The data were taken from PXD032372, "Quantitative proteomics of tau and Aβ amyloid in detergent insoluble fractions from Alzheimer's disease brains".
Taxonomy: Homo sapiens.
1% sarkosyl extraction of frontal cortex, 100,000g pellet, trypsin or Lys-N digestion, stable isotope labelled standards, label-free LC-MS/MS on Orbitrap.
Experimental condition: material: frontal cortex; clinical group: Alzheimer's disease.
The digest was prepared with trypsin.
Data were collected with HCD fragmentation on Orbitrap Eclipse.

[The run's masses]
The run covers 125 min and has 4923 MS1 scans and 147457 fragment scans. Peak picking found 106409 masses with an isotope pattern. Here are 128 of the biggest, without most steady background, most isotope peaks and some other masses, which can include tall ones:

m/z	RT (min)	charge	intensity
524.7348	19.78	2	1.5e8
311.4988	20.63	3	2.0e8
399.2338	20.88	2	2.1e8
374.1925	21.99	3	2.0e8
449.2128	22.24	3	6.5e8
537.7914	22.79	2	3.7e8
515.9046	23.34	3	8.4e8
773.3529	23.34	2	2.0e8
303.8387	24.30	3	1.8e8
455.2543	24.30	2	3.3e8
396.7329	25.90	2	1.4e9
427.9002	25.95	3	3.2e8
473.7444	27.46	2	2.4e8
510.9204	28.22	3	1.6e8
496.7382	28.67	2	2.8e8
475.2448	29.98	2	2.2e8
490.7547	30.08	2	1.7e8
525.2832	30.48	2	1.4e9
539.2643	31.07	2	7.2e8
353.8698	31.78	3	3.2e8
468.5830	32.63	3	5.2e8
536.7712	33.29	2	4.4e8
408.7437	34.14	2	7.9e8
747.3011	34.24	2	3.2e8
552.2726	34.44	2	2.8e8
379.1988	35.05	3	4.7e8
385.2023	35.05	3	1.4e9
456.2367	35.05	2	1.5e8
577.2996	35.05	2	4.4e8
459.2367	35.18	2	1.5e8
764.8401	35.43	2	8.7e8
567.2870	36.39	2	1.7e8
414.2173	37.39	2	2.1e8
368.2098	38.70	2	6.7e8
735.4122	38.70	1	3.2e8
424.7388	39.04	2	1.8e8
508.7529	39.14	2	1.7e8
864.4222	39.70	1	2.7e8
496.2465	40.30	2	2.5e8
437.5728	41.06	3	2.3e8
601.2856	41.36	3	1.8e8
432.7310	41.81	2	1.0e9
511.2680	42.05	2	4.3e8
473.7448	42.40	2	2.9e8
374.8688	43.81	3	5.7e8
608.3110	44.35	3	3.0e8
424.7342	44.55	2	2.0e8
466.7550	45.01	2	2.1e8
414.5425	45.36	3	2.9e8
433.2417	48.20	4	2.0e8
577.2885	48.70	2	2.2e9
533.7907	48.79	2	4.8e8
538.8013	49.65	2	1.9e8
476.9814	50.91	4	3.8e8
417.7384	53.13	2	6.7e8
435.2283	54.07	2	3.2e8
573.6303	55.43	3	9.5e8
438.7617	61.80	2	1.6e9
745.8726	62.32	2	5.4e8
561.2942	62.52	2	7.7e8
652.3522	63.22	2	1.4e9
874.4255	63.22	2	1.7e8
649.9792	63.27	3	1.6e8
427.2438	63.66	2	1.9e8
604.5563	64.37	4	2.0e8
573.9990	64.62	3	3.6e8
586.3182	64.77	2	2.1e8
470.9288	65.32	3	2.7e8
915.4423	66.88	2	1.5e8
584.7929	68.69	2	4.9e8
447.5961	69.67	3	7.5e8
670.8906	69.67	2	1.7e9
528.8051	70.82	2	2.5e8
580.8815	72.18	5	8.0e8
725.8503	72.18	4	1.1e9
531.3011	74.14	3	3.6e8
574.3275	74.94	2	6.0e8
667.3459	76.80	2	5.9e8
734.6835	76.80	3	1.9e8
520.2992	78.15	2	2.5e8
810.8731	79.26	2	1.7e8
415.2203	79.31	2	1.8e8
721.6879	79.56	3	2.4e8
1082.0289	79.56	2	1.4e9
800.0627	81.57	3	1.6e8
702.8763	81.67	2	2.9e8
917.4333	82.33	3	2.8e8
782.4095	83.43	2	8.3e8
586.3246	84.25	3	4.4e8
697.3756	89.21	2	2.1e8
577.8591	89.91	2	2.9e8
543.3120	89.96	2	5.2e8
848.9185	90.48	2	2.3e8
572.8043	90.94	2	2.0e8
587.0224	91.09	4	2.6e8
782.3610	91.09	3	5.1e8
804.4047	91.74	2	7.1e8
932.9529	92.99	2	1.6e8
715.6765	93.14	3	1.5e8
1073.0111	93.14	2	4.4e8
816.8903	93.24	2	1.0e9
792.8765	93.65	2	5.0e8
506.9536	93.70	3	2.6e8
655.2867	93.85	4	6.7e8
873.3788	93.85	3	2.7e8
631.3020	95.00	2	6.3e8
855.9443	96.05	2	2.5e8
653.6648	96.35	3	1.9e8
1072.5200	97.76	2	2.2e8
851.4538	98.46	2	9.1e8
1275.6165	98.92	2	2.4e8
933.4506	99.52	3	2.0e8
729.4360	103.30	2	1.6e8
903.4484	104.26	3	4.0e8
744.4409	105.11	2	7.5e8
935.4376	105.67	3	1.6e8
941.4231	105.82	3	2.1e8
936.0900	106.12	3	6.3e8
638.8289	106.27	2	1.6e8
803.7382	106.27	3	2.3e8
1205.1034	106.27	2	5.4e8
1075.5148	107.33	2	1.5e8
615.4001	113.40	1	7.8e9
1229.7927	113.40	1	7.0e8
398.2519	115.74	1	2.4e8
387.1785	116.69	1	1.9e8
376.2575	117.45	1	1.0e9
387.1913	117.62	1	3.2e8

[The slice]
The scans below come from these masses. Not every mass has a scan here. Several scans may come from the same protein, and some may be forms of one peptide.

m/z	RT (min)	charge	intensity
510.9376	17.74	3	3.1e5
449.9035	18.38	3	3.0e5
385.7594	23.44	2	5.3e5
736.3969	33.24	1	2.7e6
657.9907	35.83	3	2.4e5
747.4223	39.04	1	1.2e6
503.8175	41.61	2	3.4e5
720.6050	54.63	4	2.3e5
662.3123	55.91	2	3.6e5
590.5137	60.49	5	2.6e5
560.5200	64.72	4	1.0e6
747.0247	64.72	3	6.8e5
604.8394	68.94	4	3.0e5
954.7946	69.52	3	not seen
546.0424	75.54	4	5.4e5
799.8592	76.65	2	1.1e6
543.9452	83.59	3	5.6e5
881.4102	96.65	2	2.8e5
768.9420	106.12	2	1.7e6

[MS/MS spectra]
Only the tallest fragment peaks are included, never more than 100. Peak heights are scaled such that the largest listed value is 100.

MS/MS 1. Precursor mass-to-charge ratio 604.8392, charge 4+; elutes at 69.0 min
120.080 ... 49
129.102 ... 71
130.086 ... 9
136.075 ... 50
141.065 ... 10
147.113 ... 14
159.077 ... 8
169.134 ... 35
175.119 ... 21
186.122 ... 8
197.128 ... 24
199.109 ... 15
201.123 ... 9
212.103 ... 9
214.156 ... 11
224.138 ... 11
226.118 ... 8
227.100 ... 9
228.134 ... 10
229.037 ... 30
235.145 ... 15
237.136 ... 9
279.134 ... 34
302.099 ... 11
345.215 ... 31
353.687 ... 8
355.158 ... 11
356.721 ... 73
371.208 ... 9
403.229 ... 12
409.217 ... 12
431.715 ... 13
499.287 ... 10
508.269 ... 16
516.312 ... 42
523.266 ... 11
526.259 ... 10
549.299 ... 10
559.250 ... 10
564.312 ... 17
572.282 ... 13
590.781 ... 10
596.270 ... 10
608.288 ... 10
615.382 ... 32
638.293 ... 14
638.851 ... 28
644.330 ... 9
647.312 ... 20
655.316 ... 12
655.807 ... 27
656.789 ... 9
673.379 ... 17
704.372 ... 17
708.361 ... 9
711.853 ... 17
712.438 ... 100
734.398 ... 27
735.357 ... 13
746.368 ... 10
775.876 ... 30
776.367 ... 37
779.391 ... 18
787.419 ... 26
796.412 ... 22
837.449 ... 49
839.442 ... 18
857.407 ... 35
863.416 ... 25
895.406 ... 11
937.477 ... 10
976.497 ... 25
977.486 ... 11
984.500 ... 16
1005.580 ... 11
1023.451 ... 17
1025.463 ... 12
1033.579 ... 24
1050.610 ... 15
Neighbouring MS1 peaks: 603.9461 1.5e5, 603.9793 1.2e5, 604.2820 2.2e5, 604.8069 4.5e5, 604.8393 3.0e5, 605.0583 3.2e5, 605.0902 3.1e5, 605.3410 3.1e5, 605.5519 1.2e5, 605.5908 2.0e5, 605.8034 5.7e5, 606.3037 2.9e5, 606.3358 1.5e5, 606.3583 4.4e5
Annotation:
* 147.113 = y(1)
* 403.229 = y(4)
* 516.312 = y(5)
* 615.382 = y(6)
* 712.438 = y(7)
* 356.721 = y(7)++
* 837.449 = b(8)
* 1033.579 = b(10)
* 638.851 = b(12)++
* 704.372 = b(13)++
* 796.412 = b(15)++
* 129.102 = y(1)-H2O
* 130.086 = y(1)-NH3
* 201.123 = y(2)-NH3
* 499.287 = y(5)-NH3
* 787.419 = b(15)-H2O++
* 1005.580 = a(10)
Possible sequences:
- VVRPQGAEPVKDMPSIPVLNAAK - 90%

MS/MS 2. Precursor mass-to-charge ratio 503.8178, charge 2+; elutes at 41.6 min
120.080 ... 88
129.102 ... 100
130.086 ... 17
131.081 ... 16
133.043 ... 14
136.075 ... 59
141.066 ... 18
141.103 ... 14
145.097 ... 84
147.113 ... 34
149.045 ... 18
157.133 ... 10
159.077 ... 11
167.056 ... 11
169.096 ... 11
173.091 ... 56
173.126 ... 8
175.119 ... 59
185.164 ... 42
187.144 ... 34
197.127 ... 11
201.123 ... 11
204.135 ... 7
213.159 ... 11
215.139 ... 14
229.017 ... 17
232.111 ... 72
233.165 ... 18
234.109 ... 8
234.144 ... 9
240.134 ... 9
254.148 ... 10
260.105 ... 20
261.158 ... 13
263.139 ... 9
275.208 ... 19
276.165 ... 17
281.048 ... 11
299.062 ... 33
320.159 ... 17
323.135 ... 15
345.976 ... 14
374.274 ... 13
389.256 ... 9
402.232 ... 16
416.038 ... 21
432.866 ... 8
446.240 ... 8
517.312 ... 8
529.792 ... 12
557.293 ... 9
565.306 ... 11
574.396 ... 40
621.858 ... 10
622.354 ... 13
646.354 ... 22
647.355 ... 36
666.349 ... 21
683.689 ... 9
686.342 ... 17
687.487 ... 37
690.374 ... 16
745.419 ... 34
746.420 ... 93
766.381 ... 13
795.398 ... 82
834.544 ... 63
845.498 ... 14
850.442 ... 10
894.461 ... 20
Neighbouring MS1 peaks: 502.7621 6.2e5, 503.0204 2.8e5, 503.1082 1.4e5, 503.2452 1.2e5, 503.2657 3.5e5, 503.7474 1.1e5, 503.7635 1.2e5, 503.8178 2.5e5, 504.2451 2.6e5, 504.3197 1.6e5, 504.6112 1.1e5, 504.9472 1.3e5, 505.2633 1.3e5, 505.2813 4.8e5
Annotation:
* 147.113 = y(1)
* 275.208 = y(2)
* 374.274 = y(3)
* 574.396 = y(5)
* 687.487 = y(6)
* 834.544 = y(7)
* 173.091 = b(2)
* 320.159 = b(3)
* 129.102 = y(1)-H2O
* 130.086 = y(1)-NH3
* 145.097 = a(2)
* 120.080 = imm F
Possible sequences:
- TAFLTVVKK - 99%

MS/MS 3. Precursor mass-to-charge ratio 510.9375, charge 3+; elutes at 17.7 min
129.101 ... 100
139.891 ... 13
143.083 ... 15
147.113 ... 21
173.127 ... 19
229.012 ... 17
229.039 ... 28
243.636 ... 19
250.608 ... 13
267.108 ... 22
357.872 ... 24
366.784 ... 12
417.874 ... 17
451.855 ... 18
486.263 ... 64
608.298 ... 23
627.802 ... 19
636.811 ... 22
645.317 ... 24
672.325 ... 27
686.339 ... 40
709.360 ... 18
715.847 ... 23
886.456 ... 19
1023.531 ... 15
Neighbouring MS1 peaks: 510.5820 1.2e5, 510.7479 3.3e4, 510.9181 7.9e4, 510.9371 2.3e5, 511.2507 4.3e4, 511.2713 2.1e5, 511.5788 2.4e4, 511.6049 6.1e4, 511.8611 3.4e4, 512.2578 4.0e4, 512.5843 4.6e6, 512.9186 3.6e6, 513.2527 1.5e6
Annotation:
* 147.113 = y(1)
* 486.263 = y(5)
* 243.636 = y(5)++
* 686.339 = y(7)
* 886.456 = y(9)
* 1023.531 = y(10)
* 645.317 = y(12)++
* 709.360 = y(13)++
* 129.101 = y(1)-H2O
* 636.811 = y(12)-NH3++
Possible sequences:
- LKEHHTVEAPGGQK - 99%

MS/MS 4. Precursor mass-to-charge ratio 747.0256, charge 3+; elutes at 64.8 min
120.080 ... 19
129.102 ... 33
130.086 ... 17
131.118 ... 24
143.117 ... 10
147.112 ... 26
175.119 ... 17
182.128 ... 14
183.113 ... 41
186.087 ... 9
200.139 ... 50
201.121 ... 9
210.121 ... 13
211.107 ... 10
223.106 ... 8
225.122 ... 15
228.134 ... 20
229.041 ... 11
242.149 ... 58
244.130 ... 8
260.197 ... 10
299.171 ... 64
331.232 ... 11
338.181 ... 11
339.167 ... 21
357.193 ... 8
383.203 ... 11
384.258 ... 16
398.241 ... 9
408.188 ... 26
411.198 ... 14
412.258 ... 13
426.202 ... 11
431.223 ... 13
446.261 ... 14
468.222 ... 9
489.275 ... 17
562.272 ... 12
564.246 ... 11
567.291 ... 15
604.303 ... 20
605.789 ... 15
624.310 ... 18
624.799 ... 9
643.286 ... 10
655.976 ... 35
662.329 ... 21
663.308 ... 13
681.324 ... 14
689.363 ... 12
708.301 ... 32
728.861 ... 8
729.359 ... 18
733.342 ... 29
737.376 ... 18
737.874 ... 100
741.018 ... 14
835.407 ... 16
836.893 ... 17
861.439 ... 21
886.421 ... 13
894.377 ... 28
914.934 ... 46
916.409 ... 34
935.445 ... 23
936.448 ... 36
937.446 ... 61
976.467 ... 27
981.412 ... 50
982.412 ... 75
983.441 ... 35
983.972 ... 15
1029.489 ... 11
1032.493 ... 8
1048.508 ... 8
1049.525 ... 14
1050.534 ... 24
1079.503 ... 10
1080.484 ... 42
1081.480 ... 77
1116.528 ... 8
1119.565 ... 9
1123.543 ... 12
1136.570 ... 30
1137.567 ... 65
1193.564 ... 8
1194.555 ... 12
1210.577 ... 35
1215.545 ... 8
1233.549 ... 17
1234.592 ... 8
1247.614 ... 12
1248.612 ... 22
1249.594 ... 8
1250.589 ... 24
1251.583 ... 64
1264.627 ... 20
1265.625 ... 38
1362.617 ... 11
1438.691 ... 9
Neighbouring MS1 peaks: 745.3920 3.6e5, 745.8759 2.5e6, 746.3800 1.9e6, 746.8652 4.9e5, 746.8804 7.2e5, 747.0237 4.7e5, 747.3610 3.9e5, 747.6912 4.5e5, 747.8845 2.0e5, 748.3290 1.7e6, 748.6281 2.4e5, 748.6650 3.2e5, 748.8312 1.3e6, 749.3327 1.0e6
Annotation:
* 175.119 = y(1)
* 489.275 = y(4)
* 604.303 = y(5)
* 733.342 = y(6)
* 861.439 = y(7)
* 431.223 = y(7)++
* 976.467 = y(8)
* 1123.543 = y(9)
* 562.272 = y(9)++
* 1210.577 = y(10)
* 605.789 = y(10)++
* 662.329 = y(11)++
* 1438.691 = y(12)
* 836.893 = y(14)++
* 886.421 = y(15)++
* 914.934 = y(16)++
* 655.976 = y(17)+++
* 411.198 = b(4)
* 468.222 = b(5)
* 567.291 = b(6)
* 916.409 = b(9)
* 1029.489 = b(10)
* 1116.528 = b(11)
* 1193.564 = y(10)-NH3
* 383.203 = a(4)
* 741.018 = p-H2O+++
* 244.130 = GVS internal
* 120.080 = imm F
Possible sequences:
- SSVHGVSFDISFDKEDSVQR - 99%

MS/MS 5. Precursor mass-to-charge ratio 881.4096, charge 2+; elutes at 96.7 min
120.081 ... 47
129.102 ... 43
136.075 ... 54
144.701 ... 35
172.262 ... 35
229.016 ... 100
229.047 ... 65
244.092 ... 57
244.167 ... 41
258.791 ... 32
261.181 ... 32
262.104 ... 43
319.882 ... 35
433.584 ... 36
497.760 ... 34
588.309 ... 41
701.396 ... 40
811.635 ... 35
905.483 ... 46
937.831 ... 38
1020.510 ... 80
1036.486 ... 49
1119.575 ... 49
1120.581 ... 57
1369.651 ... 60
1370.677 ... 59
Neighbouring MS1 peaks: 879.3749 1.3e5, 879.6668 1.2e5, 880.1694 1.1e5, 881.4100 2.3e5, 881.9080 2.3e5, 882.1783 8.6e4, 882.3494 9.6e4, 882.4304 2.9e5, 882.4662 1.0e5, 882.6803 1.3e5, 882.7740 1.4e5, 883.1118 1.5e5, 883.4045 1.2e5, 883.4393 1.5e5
Annotation:
* 244.167 = y(2)
* 588.309 = y(5)
* 701.396 = y(6)
* 905.483 = y(8)
* 1020.510 = y(9)
* 1119.575 = y(10)
* 262.104 = b(3)
* 129.102 = y(1)-H2O
* 244.092 = b(3)-H2O
* 120.081 = imm F
* 136.075 = imm Y
* 1120.581 = y(10) iso1
Possible sequences:
- SSSMSYVDGFIGTWPK - 90%

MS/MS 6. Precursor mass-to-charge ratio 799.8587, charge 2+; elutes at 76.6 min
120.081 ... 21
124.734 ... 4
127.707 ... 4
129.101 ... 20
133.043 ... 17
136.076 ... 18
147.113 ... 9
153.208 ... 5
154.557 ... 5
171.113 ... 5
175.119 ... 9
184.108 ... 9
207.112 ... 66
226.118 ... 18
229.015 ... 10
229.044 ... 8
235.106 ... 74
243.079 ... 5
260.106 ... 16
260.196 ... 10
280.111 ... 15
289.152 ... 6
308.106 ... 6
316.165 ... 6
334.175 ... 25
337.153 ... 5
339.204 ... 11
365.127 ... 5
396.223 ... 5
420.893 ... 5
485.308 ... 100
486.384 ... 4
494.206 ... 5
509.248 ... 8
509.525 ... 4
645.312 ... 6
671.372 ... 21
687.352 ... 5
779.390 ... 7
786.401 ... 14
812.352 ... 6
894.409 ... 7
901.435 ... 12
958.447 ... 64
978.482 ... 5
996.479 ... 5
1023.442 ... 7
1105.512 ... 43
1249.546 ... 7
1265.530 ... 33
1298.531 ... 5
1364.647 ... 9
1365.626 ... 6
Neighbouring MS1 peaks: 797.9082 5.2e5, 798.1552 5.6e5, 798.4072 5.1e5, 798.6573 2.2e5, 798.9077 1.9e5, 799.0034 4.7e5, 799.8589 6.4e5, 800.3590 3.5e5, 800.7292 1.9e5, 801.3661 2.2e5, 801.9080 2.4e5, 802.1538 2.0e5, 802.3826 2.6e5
Annotation:
* 147.113 = y(1)
* 260.196 = y(2)
* 485.308 = y(4)
* 671.372 = y(6)
* 786.401 = y(7)
* 901.435 = y(8)
* 958.447 = y(9)
* 1105.512 = y(10)
* 235.106 = b(2)
* 334.175 = b(3)
* 494.206 = b(4)
* 129.101 = y(1)-H2O
* 316.165 = b(3)-H2O
* 207.112 = a(2)
* 226.118 = PQ internal
* 260.106 = VC[Carbamidomethyl] internal
* 280.111 = C[Carbamidomethyl]F-CO internal
* 308.106 = C[Carbamidomethyl]F internal
* 339.204 = PQL internal
* 365.127 = C[Carbamidomethyl]FG internal
* 120.081 = imm F
* 133.043 = imm C(cam)
Possible sequences:
- SFVC[Carbamidomethyl]FGDDGEPQLK - 99%

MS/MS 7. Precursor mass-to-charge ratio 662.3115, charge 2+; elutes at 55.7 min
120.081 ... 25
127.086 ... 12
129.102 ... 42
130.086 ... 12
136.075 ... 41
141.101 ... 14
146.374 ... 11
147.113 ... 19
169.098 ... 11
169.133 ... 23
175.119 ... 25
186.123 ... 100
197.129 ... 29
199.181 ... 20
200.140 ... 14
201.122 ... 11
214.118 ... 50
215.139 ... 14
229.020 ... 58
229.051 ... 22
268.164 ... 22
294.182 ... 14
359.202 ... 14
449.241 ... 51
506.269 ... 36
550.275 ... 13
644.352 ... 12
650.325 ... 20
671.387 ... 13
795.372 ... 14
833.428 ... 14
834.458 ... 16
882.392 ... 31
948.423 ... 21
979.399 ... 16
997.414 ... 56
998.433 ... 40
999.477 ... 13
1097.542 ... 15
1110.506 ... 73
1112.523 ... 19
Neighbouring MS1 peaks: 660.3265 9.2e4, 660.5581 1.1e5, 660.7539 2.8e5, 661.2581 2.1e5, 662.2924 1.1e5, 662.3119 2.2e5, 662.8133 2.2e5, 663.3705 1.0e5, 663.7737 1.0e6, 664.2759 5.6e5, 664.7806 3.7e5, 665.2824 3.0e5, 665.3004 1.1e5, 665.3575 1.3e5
Annotation:
* 175.119 = y(1)
* 359.202 = y(3)
* 506.269 = y(4)
* 795.372 = y(7)
* 882.392 = y(8)
* 997.414 = y(9)
* 1110.506 = y(10)
* 214.118 = b(2)
* 979.399 = y(9)-H2O
* 186.123 = a(2)
* 120.081 = imm F
Possible sequences:
- NVLDSSSDFPSR - 99%

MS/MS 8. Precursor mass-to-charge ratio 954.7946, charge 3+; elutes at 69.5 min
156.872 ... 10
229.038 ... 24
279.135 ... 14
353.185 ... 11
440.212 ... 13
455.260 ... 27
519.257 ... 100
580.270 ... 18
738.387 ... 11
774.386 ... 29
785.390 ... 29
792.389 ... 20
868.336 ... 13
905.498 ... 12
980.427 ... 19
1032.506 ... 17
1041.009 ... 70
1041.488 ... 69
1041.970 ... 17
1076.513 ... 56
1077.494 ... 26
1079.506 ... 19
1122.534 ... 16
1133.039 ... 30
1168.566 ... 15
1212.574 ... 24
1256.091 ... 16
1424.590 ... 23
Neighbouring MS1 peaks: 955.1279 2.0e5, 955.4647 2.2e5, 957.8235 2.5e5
Annotation:
* 774.386 = y(14)++
* 1041.009 = y(19)++
* 1076.513 = y(20)++
* 1133.039 = y(21)++
* 1168.566 = y(22)++
* 353.185 = b(4)
* 440.212 = b(5)
* 580.270 = b(7)-H2O
* 1079.506 = b(22)-NH3++
Possible sequences:
- [Gln->pyro-Glu]-QAGLSSAIAPFSSDSPRPTHPSPQSSNR - 90%

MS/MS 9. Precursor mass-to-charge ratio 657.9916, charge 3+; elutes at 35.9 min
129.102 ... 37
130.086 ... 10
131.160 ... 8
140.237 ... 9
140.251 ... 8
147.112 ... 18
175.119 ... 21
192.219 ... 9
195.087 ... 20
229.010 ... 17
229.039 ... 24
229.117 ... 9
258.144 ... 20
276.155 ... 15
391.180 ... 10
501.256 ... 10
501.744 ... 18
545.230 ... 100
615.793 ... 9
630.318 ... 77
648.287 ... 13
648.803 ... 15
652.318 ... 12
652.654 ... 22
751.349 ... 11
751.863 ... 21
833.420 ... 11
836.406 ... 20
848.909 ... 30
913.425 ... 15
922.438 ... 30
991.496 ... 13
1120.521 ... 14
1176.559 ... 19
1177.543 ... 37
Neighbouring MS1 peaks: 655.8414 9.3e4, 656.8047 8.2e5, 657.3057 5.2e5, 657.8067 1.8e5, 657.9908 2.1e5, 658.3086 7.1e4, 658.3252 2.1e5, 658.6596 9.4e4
Annotation:
* 147.112 = y(1)
* 276.155 = y(2)
* 391.180 = y(3)
* 648.287 = y(6)
* 751.349 = y(14)++
* 836.406 = y(16)++
* 922.438 = y(18)++
* 848.909 = b(17)++
* 913.425 = b(18)++
* 129.102 = y(1)-H2O
* 130.086 = y(1)-NH3
* 258.144 = y(2)-H2O
* 652.318 = p-NH3+++
* 652.654 = p-NH3+++ iso1
Possible sequences:
- KGDGISPLREEAAGAEDEK - 90%

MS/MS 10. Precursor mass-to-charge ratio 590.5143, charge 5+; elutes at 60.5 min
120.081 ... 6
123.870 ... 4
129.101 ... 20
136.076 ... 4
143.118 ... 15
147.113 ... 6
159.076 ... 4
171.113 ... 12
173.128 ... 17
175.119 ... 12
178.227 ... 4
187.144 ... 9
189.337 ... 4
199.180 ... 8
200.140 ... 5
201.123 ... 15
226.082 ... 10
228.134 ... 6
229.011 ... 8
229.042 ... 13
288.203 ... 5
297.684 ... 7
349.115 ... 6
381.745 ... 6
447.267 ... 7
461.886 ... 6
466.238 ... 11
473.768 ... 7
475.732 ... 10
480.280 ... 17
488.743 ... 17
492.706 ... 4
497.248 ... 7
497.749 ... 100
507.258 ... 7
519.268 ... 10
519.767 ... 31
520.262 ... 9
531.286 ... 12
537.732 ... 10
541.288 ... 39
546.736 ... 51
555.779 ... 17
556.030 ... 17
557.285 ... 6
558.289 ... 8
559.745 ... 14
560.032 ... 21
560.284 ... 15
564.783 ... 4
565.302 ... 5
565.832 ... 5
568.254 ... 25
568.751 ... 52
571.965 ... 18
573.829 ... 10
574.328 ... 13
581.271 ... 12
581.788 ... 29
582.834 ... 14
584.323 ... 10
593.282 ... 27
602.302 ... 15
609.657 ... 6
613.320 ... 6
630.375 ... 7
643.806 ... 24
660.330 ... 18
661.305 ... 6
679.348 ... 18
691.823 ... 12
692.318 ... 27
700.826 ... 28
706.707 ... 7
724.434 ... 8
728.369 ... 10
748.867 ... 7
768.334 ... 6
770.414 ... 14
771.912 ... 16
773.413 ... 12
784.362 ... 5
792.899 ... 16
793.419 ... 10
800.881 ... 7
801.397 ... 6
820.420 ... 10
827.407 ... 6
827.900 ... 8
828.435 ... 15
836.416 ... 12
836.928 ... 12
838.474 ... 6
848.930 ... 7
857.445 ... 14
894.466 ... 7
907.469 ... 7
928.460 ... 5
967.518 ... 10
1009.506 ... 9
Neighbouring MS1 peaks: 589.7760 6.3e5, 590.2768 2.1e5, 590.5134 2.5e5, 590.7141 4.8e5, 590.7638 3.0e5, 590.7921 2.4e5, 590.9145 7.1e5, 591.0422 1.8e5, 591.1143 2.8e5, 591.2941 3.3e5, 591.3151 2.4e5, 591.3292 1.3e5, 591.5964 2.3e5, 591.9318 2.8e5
Annotation:
* 175.119 = y(1)
* 447.267 = y(4)
* 584.323 = y(5)
* 507.258 = y(9)++
* 593.282 = y(11)++
* 643.806 = y(12)++
* 700.826 = y(13)++
* 800.881 = y(15)++
* 297.684 = b(6)++
* 582.834 = b(12)++
* 691.823 = y(13)-H2O++
* 692.318 = y(13)-NH3++
* 480.280 = b(5)-NH3
* 473.768 = b(10)-H2O++
* 573.829 = b(12)-H2O++
* 630.375 = b(13)-H2O++
* 171.113 = a(2)
* 574.328 = b(12)-H2O++ iso1
Possible sequences:
- TPIKGPPVSSLSLASLNTGDNESVHSGKR - 90%

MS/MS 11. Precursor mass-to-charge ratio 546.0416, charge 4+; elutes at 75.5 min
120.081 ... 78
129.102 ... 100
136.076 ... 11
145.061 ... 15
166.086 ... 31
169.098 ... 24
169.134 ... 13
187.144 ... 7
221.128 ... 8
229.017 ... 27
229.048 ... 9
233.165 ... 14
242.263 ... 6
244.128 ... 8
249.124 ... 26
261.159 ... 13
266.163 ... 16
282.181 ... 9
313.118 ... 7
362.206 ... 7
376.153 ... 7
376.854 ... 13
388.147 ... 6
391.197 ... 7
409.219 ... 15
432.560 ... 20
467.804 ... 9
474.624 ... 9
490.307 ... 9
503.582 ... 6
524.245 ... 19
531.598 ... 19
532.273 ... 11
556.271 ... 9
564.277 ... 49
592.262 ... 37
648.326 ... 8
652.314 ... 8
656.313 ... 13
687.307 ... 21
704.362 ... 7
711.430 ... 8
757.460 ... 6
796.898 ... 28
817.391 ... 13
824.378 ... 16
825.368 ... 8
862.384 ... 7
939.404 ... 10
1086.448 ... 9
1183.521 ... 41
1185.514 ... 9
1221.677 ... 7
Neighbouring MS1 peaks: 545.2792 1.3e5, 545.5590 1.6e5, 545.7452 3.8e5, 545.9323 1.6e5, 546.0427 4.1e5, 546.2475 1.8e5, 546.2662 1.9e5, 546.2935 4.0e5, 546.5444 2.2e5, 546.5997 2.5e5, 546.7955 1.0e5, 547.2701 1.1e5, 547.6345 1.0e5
Annotation:
* 409.219 = y(3)
* 524.245 = y(4)
* 687.307 = y(5)
* 824.378 = y(6)
* 939.404 = y(7)
* 1086.448 = y(8)
* 1183.521 = y(9)
* 592.262 = y(9)++
* 656.313 = y(10)++
* 796.898 = y(13)++
* 531.598 = y(13)+++
* 490.307 = b(4)
* 757.460 = b(7)
* 282.181 = PAI internal
* 362.206 = TFI internal
* 120.081 = imm F
* 136.076 = imm Y
Possible sequences:
- KTFIVPAIKPFDHYDFSR - 99%

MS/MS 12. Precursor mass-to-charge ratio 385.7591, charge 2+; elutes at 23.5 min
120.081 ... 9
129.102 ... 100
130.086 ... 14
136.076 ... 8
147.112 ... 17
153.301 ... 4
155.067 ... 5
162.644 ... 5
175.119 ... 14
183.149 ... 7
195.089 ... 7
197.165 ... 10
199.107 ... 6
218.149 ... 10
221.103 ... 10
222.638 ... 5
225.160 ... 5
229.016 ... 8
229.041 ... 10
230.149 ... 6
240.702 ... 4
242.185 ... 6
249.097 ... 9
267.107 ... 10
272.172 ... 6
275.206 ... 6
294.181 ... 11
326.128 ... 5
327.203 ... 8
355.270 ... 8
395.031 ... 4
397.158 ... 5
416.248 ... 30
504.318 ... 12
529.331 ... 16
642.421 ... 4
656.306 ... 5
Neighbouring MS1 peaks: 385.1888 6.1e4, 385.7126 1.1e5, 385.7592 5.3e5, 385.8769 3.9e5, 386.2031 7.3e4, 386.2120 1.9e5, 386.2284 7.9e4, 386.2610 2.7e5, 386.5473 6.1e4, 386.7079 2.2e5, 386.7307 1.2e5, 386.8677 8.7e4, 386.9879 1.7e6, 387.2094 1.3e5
Annotation:
* 218.149 = y(2)
* 416.248 = y(4)
* 529.331 = y(5)
* 642.421 = y(6)
* 242.185 = b(2)
* 355.270 = b(3)
* 225.160 = b(2)-NH3
Possible sequences:
- KLLPTKA - 95%

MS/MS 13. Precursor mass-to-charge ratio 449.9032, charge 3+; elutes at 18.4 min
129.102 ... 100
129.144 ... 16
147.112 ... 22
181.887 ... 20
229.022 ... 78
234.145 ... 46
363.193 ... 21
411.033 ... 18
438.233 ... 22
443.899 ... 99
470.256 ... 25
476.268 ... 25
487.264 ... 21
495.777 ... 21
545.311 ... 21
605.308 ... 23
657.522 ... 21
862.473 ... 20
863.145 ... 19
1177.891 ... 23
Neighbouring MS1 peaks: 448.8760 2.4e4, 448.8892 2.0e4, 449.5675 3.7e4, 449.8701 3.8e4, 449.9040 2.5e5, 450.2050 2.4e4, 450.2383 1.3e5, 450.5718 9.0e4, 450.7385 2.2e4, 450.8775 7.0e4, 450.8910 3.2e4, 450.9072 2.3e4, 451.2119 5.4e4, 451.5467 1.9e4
Annotation:
* 147.112 = y(1)
* 234.145 = y(2)
* 363.193 = y(3)
* 476.268 = y(4)
* 605.308 = y(5)
* 495.777 = y(8)++
* 545.311 = y(9)++
* 129.102 = y(1)-H2O
* 487.264 = y(8)-NH3++
* 443.899 = p-H2O+++
Possible sequences:
- EEVKKEELESK - 99%

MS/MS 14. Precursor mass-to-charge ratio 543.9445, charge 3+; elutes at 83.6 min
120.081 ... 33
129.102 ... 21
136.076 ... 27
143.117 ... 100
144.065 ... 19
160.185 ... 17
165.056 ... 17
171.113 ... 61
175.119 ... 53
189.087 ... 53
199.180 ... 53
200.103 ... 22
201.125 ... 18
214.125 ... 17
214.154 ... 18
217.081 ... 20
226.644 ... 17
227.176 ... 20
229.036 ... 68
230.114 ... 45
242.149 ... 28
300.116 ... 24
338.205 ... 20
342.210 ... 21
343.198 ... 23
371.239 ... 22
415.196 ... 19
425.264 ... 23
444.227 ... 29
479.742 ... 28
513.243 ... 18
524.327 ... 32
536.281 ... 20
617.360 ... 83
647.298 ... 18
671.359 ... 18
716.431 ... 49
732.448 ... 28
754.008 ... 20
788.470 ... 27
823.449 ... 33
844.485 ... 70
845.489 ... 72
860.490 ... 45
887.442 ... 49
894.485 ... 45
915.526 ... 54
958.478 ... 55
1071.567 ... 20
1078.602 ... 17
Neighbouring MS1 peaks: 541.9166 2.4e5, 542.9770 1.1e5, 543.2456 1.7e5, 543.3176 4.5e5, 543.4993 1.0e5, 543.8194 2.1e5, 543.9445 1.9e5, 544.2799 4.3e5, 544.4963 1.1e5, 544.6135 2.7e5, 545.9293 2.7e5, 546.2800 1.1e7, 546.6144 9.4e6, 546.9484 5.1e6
Annotation:
* 175.119 = y(1)
* 425.264 = y(3)
* 524.327 = y(4)
* 671.359 = y(5)
* 887.442 = y(7)
* 444.227 = y(7)++
* 958.478 = y(8)
* 479.742 = y(8)++
* 1071.567 = y(9)
* 536.281 = y(9)++
* 217.081 = b(2)
* 894.485 = y(8)-CH4SO
* 300.116 = b(3)-H2O
* 189.087 = a(2)
* 343.198 = TQL internal
Possible sequences:
- DTTQLLASEM[Oxidation]VHLR - 99%
Probable co-eluting peptide: GLAGAVSELLR/2 at m/z 543.32, with b(2) 171.113, b(3) 242.149, y(5) 617.360, y(6) 716.431, y(8) 844.485, y(9) 915.526

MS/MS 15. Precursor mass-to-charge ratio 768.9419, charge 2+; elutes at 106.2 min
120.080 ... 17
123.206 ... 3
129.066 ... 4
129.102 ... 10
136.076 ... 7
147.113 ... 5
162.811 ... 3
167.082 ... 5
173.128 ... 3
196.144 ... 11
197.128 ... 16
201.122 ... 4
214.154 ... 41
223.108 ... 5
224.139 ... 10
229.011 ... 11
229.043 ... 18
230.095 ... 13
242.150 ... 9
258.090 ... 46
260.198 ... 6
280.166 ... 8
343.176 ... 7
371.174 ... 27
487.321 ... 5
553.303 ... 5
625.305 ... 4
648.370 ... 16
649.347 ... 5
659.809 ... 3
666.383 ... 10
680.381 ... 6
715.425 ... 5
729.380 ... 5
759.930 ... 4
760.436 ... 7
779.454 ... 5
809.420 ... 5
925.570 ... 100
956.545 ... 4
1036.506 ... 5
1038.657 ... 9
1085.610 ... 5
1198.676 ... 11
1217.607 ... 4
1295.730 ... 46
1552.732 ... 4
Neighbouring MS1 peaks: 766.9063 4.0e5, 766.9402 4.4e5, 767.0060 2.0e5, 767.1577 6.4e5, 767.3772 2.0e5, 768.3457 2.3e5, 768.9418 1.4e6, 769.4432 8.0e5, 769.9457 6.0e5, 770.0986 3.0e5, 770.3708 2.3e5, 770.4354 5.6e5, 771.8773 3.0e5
Annotation:
* 147.113 = y(1)
* 260.198 = y(2)
* 487.321 = y(4)
* 715.425 = y(6)
* 925.570 = y(8)
* 1038.657 = y(9)
* 1198.676 = y(10)
* 1295.730 = y(11)
* 648.370 = y(11)++
* 242.150 = b(2)
* 129.102 = y(1)-H2O
* 224.139 = b(2)-H2O
* 214.154 = a(2)
* 759.930 = p-H2O++
* 760.436 = p-NH3++
* 230.095 = PC[Carbamidomethyl]-CO internal
* 258.090 = PC[Carbamidomethyl] internal
* 371.174 = LPC[Carbamidomethyl] internal
* 666.383 = PLVENL internal
* 680.381 = PC[Carbamidomethyl]IPLV internal
Possible sequences:
- QLPC[Carbamidomethyl]IPLVENLLK - 99%

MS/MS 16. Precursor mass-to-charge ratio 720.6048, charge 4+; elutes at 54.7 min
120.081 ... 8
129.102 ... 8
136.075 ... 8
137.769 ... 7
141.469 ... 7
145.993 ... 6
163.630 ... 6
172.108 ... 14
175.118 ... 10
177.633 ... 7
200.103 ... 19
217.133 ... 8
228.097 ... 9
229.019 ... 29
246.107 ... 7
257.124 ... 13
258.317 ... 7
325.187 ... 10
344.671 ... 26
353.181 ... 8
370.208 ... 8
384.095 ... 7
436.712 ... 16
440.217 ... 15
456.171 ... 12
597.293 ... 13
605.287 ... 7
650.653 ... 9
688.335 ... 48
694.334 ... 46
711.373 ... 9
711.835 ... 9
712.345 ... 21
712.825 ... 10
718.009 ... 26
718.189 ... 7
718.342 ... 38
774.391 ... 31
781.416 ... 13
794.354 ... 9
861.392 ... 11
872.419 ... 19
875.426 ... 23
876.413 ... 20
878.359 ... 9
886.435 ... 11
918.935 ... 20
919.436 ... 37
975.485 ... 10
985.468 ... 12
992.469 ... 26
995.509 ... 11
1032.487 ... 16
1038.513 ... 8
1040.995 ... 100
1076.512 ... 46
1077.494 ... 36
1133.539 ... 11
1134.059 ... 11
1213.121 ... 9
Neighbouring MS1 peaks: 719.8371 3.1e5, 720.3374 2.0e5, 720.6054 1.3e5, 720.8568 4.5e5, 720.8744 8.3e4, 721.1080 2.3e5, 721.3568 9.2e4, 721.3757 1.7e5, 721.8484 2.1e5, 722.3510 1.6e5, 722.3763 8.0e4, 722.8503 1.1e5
Against scan 8, this peptide measures about 17.03 Da heavier. The peaks in common include that scan's y(14)++, y(19)++ and y(20)++. Moved by the same mass: that scan's b(4) to 370.208.
Annotation:
* 175.118 = y(1)
* 688.335 = y(6)
* 344.671 = y(6)++
* 872.419 = y(8)
* 436.712 = y(8)++
* 774.391 = y(14)++
* 875.426 = y(16)++
* 918.935 = y(17)++
* 992.469 = y(18)++
* 1040.995 = y(19)++
* 694.334 = y(19)+++
* 1076.512 = y(20)++
* 718.009 = y(20)+++
* 200.103 = b(2)
* 257.124 = b(3)
* 370.208 = b(4)
* 1032.487 = y(19)-NH3++
* 353.181 = b(4)-NH3
* 440.217 = b(5)-NH3
* 597.293 = b(7)-H2O
* 711.373 = b(8)-NH3
* 781.416 = b(9)-H2O
* 995.509 = b(20)-H2O++
* 172.108 = a(2)
* 228.097 = SSA-H2O internal
* 246.107 = SSA internal
* 120.081 = imm F
* 718.342 = y(20)+++ iso1
* 919.436 = y(17)++ iso1
Possible sequences:
- QAGLSSAIAPFSSDSPRPTHPSPQSSNR - 90%

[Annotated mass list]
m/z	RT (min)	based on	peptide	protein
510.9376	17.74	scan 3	LKEHHTVEAPGGQK	CAMSAP2
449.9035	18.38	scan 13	EEVKKEELESK	CAMSAP2
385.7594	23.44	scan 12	KLLPTKA	CAMSAP2
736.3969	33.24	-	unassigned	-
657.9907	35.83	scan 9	KGDGISPLREEAAGAEDEK	CAMSAP2
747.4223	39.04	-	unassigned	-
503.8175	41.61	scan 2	TAFLTVVKK	CAMSAP2
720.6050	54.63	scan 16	QAGLSSAIAPFSSDSPRPTHPSPQSSNR	CAMSAP2
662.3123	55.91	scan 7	NVLDSSSDFPSR	a variant or close relative of CAMSAP2
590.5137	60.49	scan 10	TPIKGPPVSSLSLASLNTGDNESVHSGKR	CAMSAP2
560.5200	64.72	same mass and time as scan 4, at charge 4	SSVHGVSFDISFDKEDSVQR	CAMSAP2
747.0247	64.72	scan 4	SSVHGVSFDISFDKEDSVQR	CAMSAP2
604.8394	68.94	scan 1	VVRPQGAEPVKDMPSIPVLNAAK	CAMSAP2
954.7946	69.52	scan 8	[Gln->pyro-Glu]-QAGLSSAIAPFSSDSPRPTHPSPQSSNR	CAMSAP2
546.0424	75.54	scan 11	KTFIVPAIKPFDHYDFSR	CAMSAP2
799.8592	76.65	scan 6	SFVC[Carbamidomethyl]FGDDGEPQLK	CAMSAP2
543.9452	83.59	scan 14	DTTQLLASEM[Oxidation]VHLR	CAMSAP2
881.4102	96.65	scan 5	SSSMSYVDGFIGTWPK	CAMSAP2
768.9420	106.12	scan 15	QLPC[Carbamidomethyl]IPLVENLLK	CAMSAP2

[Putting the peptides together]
- Scans 1, 2, 3, 4, 5, 6, 7, 8, 9, 10, 11, 12, 13, 14, 15 and 16: 15 peptides of Calmodulin-regulated spectrin-associated protein 2 (CAMSAP2, Q08AD1) or of its close relatives.